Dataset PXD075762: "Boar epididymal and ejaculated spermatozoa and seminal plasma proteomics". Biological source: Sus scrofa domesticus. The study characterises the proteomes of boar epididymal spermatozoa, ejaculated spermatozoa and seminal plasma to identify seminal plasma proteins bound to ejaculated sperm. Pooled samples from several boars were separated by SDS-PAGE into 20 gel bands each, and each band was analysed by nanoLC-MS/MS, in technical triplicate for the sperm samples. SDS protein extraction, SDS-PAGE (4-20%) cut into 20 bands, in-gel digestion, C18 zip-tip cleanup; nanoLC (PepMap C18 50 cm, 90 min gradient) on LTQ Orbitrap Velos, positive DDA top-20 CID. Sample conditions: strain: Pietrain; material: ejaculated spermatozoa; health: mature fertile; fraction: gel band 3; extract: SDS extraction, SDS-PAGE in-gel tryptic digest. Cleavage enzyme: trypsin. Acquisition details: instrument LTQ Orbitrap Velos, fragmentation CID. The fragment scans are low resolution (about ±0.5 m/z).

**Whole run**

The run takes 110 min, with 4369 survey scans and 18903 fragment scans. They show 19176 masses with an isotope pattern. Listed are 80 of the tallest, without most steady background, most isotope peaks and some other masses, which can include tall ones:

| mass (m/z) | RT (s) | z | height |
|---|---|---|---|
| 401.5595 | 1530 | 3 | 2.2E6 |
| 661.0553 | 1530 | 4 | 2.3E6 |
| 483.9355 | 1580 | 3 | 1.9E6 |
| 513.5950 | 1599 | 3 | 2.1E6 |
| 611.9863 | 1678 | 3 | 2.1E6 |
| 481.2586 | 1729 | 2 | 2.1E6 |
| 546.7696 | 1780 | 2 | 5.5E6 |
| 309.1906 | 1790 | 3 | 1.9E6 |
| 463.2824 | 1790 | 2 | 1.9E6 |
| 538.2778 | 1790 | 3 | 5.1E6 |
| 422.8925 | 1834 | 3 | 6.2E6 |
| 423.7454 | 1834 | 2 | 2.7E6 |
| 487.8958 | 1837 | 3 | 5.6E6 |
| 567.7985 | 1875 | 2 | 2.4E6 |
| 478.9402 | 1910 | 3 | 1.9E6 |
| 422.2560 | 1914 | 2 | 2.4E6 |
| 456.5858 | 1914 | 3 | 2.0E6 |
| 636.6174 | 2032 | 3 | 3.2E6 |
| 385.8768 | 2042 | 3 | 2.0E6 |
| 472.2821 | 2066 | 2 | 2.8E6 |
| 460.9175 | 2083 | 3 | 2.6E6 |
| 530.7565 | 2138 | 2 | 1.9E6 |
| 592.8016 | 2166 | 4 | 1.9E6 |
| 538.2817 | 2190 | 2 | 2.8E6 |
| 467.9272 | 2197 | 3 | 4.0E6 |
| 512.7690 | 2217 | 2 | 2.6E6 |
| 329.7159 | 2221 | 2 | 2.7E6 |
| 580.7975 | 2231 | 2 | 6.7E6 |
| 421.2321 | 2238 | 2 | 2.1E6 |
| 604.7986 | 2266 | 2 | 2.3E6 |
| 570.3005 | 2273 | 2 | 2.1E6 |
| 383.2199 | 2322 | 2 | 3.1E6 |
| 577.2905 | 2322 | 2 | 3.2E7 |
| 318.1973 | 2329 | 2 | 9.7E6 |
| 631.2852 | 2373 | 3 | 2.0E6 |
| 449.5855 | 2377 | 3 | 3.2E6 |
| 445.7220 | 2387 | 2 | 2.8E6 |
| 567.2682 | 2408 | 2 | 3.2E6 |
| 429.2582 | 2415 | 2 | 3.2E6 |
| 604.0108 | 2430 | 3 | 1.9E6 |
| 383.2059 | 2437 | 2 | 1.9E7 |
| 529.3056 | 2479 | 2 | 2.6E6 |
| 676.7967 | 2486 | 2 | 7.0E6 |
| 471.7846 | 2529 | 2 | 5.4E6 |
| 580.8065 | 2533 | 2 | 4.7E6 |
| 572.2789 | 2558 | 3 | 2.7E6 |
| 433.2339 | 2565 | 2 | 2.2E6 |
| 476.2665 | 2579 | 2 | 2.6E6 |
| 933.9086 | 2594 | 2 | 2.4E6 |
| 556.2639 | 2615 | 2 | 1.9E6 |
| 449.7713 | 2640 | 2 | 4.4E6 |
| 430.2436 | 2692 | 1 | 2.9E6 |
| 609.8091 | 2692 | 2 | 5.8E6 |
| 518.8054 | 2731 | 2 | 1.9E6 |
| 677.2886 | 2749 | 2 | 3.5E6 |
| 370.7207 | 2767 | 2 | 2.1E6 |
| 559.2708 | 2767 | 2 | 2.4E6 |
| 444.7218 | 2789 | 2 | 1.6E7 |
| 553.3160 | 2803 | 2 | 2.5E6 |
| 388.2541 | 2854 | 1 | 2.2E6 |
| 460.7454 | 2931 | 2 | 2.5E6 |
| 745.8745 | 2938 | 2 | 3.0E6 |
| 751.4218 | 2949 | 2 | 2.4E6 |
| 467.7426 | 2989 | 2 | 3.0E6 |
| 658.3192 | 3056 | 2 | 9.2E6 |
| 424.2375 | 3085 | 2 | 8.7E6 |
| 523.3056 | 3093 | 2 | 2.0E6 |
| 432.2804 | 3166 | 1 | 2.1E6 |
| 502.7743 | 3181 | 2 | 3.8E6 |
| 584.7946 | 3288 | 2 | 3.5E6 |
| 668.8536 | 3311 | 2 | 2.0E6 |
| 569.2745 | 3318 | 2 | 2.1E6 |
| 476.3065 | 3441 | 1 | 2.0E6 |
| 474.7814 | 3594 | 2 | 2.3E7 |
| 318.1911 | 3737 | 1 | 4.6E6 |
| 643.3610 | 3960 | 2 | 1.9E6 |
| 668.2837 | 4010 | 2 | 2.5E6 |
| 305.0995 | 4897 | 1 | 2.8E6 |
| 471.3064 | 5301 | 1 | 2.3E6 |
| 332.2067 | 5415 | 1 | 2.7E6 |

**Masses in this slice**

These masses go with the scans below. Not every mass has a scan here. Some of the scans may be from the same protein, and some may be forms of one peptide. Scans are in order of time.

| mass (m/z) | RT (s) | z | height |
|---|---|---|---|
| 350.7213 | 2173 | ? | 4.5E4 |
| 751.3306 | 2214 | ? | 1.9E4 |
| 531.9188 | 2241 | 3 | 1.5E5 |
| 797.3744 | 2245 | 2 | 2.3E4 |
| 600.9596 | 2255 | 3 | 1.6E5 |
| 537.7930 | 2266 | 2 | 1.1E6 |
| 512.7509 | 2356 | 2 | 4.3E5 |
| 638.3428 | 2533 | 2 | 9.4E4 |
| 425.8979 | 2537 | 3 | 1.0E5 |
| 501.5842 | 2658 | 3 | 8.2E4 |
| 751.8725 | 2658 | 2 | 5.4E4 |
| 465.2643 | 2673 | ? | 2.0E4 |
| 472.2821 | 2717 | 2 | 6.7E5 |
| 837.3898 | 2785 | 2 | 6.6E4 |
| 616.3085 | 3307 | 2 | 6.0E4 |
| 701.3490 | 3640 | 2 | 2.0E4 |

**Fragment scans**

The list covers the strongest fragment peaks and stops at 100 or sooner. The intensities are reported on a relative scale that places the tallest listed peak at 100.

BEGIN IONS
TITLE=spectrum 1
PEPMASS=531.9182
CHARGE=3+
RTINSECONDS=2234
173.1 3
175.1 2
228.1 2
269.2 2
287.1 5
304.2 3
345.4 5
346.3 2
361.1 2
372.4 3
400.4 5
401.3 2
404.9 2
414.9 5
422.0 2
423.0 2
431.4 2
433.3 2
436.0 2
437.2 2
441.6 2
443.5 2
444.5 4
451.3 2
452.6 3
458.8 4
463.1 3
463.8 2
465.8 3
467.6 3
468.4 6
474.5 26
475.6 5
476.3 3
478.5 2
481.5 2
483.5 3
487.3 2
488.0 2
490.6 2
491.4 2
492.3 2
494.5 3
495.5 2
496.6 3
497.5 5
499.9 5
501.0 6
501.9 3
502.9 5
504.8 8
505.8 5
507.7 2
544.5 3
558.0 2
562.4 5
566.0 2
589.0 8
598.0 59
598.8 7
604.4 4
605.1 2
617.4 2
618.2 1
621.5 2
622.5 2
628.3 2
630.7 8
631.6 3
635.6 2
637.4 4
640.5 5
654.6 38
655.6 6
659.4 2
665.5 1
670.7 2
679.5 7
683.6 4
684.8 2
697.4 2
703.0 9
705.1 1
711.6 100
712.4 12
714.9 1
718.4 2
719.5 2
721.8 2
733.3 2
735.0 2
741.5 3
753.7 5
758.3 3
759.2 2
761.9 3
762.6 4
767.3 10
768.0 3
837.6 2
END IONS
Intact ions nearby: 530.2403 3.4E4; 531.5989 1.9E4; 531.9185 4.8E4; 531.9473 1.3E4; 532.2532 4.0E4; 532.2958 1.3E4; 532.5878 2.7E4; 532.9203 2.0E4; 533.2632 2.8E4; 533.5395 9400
Rank 1: ATNLEDM(+15.99)LKEEER (very strong, 99%)
Interpreted peaks:
173.1,b2
304.2,y2
400.4,b4
433.3,y3
562.4,y4
589.0,y9-18(2+)
598.0,y9(2+)
654.6,y10(2+)
711.6,y11(2+)

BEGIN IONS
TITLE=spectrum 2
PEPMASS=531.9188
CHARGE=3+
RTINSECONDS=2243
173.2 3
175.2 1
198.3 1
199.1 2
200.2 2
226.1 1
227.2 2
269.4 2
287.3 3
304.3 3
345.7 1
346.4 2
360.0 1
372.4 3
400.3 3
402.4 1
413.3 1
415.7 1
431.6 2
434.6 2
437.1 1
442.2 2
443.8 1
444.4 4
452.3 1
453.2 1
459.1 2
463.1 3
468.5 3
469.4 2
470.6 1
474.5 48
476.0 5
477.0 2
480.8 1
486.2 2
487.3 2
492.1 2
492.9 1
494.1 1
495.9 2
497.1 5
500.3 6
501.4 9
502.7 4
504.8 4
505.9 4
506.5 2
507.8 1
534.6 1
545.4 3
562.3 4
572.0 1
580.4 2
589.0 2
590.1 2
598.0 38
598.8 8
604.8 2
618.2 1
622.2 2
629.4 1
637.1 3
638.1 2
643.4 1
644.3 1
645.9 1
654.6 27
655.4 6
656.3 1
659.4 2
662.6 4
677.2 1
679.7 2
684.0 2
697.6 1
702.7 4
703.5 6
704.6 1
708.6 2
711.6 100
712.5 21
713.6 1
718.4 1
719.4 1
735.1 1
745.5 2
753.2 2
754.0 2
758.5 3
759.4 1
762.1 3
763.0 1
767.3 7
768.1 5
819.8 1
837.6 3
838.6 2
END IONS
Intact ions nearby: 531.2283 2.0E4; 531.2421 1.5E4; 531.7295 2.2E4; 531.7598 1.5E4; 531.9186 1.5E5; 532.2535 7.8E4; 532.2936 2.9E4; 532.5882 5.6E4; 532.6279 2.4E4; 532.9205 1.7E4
The same precursor as scan 1 and at about the same time. Shared peaks include that scan's b2, b4, y2, y4, y9(2+), y10(2+) and y11(2+).
Rank 1: ATNLEDM(+15.99)LKEEER (very strong, 99%)
Interpreted peaks:
173.2,b2
304.3,y2
400.3,b4
474.5,y11(3+)
476.0,y7(2+)
501.4,a5
562.3,y4
598.0,y9(2+)
654.6,y10(2+)
711.6,y11(2+)
762.1,y12(2+)

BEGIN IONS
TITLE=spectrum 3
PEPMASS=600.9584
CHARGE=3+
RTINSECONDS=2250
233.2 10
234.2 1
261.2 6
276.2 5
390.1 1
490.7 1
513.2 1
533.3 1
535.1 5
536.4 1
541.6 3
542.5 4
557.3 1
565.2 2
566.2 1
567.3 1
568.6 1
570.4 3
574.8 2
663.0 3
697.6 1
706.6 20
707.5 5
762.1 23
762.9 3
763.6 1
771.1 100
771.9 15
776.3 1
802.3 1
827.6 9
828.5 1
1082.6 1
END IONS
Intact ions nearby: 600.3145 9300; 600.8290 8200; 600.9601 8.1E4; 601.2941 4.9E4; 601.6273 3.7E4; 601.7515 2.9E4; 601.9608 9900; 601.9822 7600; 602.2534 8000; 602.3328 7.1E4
Rank 1: FLESEIGNNTEYEKK (very strong, 99%)
Interpreted peaks:
233.2,a2
261.2,b2
541.6,y9(2+)
663.0,y11(2+)
706.6,y12(2+)
762.1,y13-18(2+)
771.1,y13(2+)
827.6,y14(2+)

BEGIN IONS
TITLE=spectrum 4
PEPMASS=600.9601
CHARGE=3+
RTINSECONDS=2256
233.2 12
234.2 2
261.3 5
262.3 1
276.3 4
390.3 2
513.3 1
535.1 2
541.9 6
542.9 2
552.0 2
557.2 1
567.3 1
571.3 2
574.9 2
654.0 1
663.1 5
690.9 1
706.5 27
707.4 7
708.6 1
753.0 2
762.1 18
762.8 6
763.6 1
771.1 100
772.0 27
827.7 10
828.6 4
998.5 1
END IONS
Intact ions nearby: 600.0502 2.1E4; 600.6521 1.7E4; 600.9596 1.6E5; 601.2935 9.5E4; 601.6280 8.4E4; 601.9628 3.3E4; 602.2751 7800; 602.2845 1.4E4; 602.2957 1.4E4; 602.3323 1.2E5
The same precursor as scan 3 and at about the same time. Shared peaks include that scan's b2, y9(2+), y11(2+), y12(2+) and y13(2+).
Rank 1: FLESEIGNNTEYEKK (very strong, 99%)
Interpreted peaks:
233.2,a2
261.3,b2
390.3,b3
541.9,y9(2+)
663.1,y11(2+)
706.5,y12(2+)
762.1,y13-18(2+)
771.1,y13(2+)
827.7,y14(2+) or b14(2+)

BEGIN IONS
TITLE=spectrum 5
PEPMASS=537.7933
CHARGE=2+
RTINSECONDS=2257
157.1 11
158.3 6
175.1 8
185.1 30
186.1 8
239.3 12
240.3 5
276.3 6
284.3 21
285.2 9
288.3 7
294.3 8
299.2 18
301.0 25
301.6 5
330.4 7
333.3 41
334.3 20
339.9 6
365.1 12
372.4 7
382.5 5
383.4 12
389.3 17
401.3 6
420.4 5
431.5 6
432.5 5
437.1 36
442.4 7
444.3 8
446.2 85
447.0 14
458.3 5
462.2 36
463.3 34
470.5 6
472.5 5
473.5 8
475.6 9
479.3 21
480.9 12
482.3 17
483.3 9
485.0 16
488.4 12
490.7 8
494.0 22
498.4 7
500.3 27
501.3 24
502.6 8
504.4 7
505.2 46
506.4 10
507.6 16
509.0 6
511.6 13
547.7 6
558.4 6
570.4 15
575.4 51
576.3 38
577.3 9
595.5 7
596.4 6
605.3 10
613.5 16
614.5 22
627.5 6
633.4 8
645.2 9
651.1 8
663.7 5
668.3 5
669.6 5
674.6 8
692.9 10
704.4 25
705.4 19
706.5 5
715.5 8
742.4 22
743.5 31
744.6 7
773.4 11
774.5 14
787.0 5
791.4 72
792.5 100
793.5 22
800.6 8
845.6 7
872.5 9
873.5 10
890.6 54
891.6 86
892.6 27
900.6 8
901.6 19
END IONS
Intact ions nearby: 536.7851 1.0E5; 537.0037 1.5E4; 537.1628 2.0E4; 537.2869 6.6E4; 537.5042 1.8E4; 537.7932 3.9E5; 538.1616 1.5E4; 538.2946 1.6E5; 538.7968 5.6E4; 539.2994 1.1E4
Rank 1: AIVSEIEGTR (very strong, 99%)
Interpreted peaks:
157.1,a2 or y1-18
175.1,y1
185.1,b2
276.3,y2
284.3,b3
333.3,y3
444.3,y4-18
446.2,y8(2+)
462.2,y4
482.3,b5-18
500.3,b5
558.4,y5-17
575.4,y5
613.5,b6
704.4,y6
742.4,b7
773.4,y7-18
791.4,y7
872.5,y8-18 or a9
873.5,y8-17
890.6,y8
900.6,b9

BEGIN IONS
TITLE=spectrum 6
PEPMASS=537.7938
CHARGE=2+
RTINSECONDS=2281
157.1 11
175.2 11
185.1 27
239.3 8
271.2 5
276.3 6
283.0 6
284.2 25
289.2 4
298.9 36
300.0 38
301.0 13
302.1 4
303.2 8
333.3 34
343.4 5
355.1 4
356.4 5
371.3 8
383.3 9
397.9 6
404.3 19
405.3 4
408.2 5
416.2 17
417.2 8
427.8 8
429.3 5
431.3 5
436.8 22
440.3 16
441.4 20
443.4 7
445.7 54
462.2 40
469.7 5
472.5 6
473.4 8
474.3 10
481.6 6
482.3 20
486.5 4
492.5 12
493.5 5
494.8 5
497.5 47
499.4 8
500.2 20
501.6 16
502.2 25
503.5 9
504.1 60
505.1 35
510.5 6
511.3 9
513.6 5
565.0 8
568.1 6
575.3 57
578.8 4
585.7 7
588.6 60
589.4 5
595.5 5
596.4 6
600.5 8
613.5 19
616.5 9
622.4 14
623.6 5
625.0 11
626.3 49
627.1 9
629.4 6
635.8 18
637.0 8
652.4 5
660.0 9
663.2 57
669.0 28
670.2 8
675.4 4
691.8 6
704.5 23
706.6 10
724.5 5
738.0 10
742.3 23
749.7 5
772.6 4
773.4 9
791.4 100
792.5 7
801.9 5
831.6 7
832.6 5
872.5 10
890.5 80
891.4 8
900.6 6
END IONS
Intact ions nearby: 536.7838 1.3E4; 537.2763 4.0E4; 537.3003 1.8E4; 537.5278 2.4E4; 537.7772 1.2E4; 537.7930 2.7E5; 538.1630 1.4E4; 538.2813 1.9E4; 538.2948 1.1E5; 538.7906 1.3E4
The same precursor as scan 5 and at about the same time. Recurring here: scan 5's y1, y2, y3, y4, y5, y6, y7 and y8.
Rank 1: AIVSEIEGTR (very strong, 99%)
Interpreted peaks:
157.1,a2 or y1-18
175.2,y1
185.1,b2
276.3,y2
284.2,b3
333.3,y3
371.3,b4
445.7,y8(2+)
462.2,y4
482.3,b5-18
500.2,b5
502.2,y9(2+)
575.3,y5
613.5,b6
704.5,y6
724.5,b7-18
742.3,b7
773.4,y7-18
791.4,y7
792.5,y7 isotope
872.5,a9 or y8-18
890.5,y8
891.4,y8 isotope

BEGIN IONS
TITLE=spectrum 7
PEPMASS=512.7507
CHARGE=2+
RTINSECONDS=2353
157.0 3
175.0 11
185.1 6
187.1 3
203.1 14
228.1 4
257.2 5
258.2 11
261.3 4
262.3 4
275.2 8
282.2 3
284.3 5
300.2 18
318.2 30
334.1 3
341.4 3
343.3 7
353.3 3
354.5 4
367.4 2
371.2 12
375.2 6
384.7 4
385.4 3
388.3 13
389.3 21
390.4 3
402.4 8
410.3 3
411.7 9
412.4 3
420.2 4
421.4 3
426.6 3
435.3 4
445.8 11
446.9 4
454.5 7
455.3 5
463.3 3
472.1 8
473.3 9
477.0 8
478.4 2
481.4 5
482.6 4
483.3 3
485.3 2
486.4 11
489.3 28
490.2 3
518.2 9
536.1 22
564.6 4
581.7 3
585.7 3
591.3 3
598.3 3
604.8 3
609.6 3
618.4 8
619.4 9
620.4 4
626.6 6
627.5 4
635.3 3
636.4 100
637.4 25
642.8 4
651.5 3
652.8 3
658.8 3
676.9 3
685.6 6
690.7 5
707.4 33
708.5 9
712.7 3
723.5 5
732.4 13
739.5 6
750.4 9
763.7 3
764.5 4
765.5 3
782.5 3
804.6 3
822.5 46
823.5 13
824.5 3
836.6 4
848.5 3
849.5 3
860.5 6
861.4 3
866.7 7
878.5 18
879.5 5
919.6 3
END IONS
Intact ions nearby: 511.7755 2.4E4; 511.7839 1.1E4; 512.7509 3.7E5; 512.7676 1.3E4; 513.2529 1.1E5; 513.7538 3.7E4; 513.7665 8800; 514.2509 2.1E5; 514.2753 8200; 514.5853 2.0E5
Rank 1: DSDAFTLQK (very strong, 99%)
Interpreted peaks:
175.0,a2
185.1,b2-18
203.1,b2
257.2,y2-18
258.2,y2-17
275.2,y2
300.2,b3-18
318.2,b3
371.2,b4-18
388.3,y3
389.3,b4
390.4,b4 isotope
411.7,y7(2+)
489.3,y4
490.2,y4 isotope
518.2,b5-18
618.4,y5-18
619.4,y5-17 or b6-18
636.4,y5
707.4,y6
708.5,y6 isotope
732.4,b7-18
750.4,b7
822.5,y7
823.5,y7 isotope
878.5,b8
879.5,b8 isotope

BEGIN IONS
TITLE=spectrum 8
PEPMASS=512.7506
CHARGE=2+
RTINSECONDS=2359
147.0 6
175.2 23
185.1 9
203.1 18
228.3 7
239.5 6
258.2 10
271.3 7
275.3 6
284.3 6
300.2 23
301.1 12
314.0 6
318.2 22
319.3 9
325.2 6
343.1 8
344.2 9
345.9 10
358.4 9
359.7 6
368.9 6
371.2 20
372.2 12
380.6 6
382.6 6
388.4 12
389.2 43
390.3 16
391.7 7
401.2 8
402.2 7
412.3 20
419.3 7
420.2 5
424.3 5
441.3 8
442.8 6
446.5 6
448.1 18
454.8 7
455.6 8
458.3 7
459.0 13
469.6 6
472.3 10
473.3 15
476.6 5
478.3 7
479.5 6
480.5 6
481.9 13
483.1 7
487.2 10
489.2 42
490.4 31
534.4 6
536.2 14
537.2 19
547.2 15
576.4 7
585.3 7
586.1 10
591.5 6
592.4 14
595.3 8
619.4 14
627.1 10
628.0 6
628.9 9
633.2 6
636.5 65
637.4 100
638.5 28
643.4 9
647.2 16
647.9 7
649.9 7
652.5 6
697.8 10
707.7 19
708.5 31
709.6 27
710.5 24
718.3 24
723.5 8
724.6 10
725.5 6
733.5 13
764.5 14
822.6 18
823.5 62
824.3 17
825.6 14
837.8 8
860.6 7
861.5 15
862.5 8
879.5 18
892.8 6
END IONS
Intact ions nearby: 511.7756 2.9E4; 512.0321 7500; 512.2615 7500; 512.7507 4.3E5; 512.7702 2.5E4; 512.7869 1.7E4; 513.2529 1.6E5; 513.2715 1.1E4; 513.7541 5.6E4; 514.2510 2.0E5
Same precursor as scan 7 and at about the same time. Recurring here: scan 7's b2, b3, b4, y2, y3, y4, y5 and y7.
Rank 1: DSDAFTLQK (very strong, 99%)
Interpreted peaks:
175.2,a2
185.1,b2-18
203.1,b2
258.2,y2-17
275.3,y2
300.2,b3-18
318.2,b3
371.2,b4-18 or y3-17
388.4,y3
389.2,b4
489.2,y4
536.2,b5
619.4,b6-18 or y5-17
636.5,y5
637.4,b6
638.5,b6 isotope
822.6,y7
860.6,b8-18
861.5,b8-17
862.5,b8-17 isotope

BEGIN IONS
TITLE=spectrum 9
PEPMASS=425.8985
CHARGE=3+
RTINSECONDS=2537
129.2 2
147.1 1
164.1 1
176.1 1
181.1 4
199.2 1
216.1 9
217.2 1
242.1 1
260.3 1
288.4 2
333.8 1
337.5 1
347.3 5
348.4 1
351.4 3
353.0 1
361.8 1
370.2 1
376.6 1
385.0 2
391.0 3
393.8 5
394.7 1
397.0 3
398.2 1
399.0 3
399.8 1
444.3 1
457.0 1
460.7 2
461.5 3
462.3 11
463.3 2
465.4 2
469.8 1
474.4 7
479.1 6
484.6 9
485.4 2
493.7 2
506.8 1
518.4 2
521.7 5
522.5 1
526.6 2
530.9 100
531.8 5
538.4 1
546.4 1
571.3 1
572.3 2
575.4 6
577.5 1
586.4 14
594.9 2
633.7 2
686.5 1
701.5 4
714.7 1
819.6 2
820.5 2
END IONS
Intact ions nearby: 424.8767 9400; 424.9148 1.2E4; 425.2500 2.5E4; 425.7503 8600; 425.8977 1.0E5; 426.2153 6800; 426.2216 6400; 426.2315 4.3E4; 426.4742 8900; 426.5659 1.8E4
Rank 1: SQLKDELDSLK (very strong, 99%)
Interpreted peaks:
216.1,b2
347.3,y3
351.4,b6(2+)
462.3,y4
463.3,y4 isotope
474.4,y8(2+)
530.9,y9(2+)
575.4,y5
701.5,b6
819.6,y7

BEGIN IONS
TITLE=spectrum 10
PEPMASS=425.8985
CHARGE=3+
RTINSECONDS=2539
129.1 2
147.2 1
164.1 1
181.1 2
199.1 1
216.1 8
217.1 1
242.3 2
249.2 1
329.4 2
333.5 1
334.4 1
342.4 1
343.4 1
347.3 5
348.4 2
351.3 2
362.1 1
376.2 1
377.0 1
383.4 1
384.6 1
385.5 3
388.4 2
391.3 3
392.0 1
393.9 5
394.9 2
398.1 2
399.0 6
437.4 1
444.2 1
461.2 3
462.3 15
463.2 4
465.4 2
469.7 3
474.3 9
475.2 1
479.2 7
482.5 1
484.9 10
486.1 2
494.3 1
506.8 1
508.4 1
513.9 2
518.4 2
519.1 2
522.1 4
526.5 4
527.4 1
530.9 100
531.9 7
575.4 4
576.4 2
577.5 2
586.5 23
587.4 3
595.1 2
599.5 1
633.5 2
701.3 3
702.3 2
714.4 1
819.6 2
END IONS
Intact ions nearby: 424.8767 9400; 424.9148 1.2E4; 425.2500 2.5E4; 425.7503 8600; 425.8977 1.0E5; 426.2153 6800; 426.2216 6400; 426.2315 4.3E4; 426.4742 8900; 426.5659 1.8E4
The same precursor as scan 9 and at about the same time. Shared peaks include that scan's b2, b6, b6(2+), y3, y4, y5, y8(2+) and y9(2+).
Rank 1: SQLKDELDSLK (very strong, 99%)
Interpreted peaks:
216.1,b2
242.3,y2-18
347.3,y3
351.3,b6(2+)
462.3,y4
463.2,y4 isotope
474.3,y8(2+)
530.9,y9(2+)
575.4,y5
701.3,b6
702.3,b6 isotope

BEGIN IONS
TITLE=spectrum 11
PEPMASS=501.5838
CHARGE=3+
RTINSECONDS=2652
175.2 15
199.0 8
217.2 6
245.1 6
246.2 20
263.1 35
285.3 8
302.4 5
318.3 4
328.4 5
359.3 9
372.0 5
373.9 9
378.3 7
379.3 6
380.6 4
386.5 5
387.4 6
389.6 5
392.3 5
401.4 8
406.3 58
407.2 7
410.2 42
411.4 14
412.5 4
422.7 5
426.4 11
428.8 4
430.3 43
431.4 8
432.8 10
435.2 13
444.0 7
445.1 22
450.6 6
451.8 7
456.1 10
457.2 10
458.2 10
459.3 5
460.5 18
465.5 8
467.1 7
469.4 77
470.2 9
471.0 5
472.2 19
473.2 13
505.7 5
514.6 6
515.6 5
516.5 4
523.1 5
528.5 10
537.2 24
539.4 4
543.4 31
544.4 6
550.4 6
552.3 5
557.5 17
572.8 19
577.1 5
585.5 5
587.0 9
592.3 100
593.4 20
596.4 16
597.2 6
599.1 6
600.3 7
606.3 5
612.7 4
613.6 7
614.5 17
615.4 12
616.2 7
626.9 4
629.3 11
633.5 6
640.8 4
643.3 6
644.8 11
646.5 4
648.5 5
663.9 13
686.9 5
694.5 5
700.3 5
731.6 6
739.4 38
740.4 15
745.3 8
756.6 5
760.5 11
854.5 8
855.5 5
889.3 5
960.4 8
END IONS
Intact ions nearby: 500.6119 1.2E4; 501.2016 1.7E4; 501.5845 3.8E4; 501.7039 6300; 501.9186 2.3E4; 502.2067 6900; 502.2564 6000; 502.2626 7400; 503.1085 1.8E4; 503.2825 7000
Rank 1: DRDIDNC(+57.02)ALALAR (very strong, 99%)
Interpreted peaks:
175.2,y1
246.2,y2
359.3,y3
430.3,y4
431.4,y4 isotope
445.1,y8(2+) or b7(2+)
528.5,b9-18(2+)
537.2,b9(2+)
543.4,y5
544.4,y5 isotope
572.8,b10(2+)
614.5,y6
629.3,b11(2+)
694.5,y12(2+)
889.3,b7
960.4,b8

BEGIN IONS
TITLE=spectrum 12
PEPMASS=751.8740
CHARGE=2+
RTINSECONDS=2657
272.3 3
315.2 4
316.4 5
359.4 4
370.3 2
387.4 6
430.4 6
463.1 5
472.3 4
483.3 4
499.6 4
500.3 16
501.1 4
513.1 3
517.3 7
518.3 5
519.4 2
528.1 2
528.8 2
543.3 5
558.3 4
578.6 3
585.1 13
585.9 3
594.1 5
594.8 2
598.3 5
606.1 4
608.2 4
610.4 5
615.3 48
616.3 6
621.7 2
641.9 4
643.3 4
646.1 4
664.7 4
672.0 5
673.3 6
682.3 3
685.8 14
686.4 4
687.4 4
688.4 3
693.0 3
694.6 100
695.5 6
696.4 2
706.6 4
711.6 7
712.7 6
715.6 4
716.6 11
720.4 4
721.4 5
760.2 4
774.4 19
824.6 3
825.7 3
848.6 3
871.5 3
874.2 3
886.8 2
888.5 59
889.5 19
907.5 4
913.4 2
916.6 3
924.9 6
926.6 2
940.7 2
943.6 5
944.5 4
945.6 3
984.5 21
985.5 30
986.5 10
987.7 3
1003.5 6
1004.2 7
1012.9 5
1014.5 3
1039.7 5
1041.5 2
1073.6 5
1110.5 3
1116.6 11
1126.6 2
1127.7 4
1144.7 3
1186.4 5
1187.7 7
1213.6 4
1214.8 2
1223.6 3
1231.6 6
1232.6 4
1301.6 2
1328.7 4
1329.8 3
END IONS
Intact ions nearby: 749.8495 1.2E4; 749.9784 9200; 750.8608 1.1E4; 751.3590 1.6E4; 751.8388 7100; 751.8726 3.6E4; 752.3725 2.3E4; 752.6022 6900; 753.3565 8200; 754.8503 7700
The same neutral mass as scan 11, in a different charge state and at about the same time. The peaks in common include that scan's y3, y4, y5 and y12(2+).
Rank 1: DRDIDNC(+57.02)ALALAR (very strong, 99%)
Interpreted peaks:
359.4,y3
430.4,y4
472.3,a4
483.3,b4-17
500.3,b4
501.1,b4 isotope
543.3,y5
598.3,b5-17
615.3,b5
694.6,y12(2+)
774.4,y7
888.5,y8
889.5,y8 isotope
985.5,y9-18
1003.5,y9
1073.6,b9
1116.6,y10
1126.6,b10-18
1213.6,y11-18
1214.8,y11-18 isotope
1231.6,y11
1232.6,y11 isotope
1328.7,b12
1329.8,b12 isotope

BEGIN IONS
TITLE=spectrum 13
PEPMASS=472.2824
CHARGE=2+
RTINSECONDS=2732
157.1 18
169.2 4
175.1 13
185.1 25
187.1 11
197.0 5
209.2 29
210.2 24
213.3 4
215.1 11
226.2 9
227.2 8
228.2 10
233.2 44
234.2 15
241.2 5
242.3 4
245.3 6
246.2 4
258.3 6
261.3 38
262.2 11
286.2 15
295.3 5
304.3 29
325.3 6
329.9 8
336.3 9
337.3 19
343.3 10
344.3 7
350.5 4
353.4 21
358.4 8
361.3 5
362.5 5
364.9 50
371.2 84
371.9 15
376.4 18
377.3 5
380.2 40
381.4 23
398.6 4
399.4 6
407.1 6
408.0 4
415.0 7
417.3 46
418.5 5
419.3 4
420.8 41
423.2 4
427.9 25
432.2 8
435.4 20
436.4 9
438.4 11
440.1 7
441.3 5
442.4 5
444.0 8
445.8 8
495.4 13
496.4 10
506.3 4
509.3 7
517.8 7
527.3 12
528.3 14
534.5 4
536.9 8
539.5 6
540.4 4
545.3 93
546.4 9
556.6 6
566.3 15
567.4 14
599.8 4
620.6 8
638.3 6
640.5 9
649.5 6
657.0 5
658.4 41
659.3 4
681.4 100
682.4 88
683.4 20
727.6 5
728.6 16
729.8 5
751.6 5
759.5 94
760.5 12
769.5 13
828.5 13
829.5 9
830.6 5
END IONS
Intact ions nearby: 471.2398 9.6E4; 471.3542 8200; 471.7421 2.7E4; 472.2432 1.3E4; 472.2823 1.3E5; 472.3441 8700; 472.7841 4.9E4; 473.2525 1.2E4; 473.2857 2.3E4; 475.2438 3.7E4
Rank 1: ALTLQLER (very strong, 99%)
Interpreted peaks:
157.1,a2 or y1-18
175.1,y1
185.1,b2
258.3,a3
286.2,b3
304.3,y2
380.2,y6(2+)
399.4,b4
417.3,y3
509.3,b5-18
527.3,b5 or y4-18
528.3,y4-17
545.3,y4
546.4,y4 isotope
640.5,b6
658.4,y5
659.3,y5 isotope
759.5,y6
760.5,y6 isotope
769.5,b7

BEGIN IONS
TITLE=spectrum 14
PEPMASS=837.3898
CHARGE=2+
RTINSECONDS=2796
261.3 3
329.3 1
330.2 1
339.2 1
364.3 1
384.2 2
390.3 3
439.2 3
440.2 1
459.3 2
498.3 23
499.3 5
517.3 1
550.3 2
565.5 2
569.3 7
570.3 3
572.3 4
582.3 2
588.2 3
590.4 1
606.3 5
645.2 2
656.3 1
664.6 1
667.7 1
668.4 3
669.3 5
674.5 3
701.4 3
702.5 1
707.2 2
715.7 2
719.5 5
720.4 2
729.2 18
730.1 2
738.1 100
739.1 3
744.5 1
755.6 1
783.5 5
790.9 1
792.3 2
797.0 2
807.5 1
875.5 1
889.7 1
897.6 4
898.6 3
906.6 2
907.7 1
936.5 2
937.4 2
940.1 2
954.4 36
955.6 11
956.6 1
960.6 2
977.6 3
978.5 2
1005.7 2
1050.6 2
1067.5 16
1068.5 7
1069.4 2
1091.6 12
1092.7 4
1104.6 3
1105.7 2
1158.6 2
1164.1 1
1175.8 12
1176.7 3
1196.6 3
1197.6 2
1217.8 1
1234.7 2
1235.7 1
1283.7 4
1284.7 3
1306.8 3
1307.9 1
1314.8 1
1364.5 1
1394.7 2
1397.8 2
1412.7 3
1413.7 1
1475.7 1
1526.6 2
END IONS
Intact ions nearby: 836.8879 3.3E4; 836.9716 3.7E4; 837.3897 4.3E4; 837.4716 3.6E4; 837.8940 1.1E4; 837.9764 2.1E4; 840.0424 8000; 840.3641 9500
Rank 1: FLESEIGNNTEYEK at M+1 (very strong, 99%)
Interpreted peaks:
261.3,b2
390.3,b3
439.2,y3
440.2,y3 isotope
459.3,b4-18
588.2,b5-18
606.3,b5
669.3,y5
701.4,b6-18
702.5,b6-18 isotope
719.5,b6
720.4,b6 isotope
783.5,y6
897.6,y7
898.6,y7 isotope
954.4,y8
955.6,y8 isotope
1050.6,y9-17
1067.5,y9
1068.5,y9 isotope
1196.6,y10
1197.6,y10 isotope
1283.7,y11
1284.7,y11 isotope
1412.7,y12
1413.7,y12 isotope

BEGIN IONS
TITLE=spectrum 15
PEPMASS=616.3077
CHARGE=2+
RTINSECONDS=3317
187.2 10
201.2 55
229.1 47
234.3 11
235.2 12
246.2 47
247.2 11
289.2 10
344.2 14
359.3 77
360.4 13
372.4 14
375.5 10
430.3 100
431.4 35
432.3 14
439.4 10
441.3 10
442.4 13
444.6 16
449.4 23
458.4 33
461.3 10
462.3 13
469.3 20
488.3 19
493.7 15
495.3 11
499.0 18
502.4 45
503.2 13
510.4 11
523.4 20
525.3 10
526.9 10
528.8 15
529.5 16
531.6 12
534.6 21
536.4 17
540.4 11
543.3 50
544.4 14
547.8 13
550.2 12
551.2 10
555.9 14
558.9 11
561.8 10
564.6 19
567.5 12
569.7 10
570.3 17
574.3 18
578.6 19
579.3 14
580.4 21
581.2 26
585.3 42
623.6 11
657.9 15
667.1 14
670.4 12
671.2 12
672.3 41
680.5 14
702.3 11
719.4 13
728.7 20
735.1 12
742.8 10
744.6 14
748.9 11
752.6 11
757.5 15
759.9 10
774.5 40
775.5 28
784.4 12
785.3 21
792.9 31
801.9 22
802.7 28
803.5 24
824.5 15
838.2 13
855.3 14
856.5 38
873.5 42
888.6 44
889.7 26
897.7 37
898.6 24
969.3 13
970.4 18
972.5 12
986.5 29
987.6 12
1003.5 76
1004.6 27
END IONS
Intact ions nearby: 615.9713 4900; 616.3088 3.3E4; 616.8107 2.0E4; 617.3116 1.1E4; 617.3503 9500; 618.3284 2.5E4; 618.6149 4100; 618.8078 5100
Against scan 11, the neutral mass is about 271.13 Da lighter. Recurring here: scan 11's y2, y3, y4 and y5.
Rank 1: DIDNC(+57.02)ALALAR (very strong, 99%)
Interpreted peaks:
201.2,a2
229.1,b2
246.2,y2
344.2,b3
359.3,y3
360.4,y3 isotope
430.3,y4
431.4,y4 isotope
458.4,b4
502.4,y9(2+)
543.3,y5
544.4,y5 isotope
757.5,y7-17
774.5,y7
784.4,b7-18
785.3,b7-17
873.5,b8
888.6,y8
889.7,y8 isotope
986.5,b9
987.6,b9 isotope
1003.5,y9
1004.6,y9 isotope

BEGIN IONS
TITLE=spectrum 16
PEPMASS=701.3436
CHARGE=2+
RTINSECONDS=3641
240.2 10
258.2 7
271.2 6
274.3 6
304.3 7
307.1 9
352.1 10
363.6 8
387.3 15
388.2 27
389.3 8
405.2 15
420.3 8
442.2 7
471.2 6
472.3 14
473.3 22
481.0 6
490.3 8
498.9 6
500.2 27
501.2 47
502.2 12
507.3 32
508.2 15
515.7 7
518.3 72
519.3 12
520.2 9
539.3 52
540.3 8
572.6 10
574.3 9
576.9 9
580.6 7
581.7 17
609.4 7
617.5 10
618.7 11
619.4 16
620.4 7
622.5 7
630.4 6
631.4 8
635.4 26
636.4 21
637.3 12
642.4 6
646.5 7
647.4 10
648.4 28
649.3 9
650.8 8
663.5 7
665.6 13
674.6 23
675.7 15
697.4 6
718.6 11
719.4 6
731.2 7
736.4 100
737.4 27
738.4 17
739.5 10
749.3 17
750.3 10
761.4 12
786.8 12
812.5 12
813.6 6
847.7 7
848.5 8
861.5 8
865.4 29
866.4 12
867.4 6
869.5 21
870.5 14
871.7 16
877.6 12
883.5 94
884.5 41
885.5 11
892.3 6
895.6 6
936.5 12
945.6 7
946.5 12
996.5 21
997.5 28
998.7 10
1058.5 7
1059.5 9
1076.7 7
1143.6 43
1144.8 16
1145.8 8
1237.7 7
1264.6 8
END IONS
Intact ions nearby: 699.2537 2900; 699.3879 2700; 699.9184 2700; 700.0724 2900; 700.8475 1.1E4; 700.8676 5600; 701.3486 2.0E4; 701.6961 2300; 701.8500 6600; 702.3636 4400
Rank 1: QEFLFTQSLC(+57.02)K at M+1 (strong, 90%)
Interpreted peaks:
240.2,b2-18
258.2,b2
307.1,y2
387.3,b3-18
388.2,b3-17
389.3,b3-17 isotope
405.2,b3
420.3,y3
442.2,y7(2+)
498.9,y8(2+)
501.2,b4-17
502.2,b4-17 isotope
507.3,y4
508.2,y4 isotope
518.3,b4
519.3,b4 isotope
635.4,y5
647.4,b5-18
648.4,b5-17
649.3,b5-17 isotope
736.4,y6
737.4,y6 isotope
749.3,b6-17
750.3,b6-17 isotope
865.4,y7-18
883.5,y7
884.5,y7 isotope
996.5,y8
1143.6,y9

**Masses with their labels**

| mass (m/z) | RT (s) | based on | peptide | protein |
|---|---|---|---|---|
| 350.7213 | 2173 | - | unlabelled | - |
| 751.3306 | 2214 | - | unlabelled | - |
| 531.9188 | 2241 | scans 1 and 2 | ATNLEDM(+15.99)LKEEER | CCDC39 |
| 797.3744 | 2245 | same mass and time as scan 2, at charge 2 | ATNLEDM(+15.99)LKEEER | CCDC39 |
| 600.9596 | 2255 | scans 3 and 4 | FLESEIGNNTEYEKK | CCDC39 |
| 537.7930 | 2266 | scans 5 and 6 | AIVSEIEGTR | CCDC39 |
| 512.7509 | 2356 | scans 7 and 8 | DSDAFTLQK | CCDC39 |
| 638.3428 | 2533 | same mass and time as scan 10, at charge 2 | SQLKDELDSLK | CCDC39 |
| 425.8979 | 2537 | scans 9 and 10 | SQLKDELDSLK | CCDC39 |
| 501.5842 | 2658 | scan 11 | DRDIDNC(+57.02)ALALAR | CCDC39 |
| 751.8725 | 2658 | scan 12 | DRDIDNC(+57.02)ALALAR | CCDC39 |
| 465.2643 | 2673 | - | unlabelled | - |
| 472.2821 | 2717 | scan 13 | ALTLQLER | CCDC39 |
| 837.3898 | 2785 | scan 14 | FLESEIGNNTEYEK at M+1 | CCDC39 |
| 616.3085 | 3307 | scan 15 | DIDNC(+57.02)ALALAR | CCDC39 |
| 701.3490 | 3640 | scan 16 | QEFLFTQSLC(+57.02)K at M+1 | CCDC39 |

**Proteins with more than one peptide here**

- Scans 1, 2, 3, 4, 5, 6, 7, 8, 9, 10, 11, 12, 13, 14, 15 and 16: 10 peptides of Coiled-coil domain-containing protein 39 (CCDC39, A0A8D1PDR4). These scans cover residues 64-74, 154-162, 173-180, 238-250, 268-282, 305-315, 374-386 and 418-427 of its 942 residues.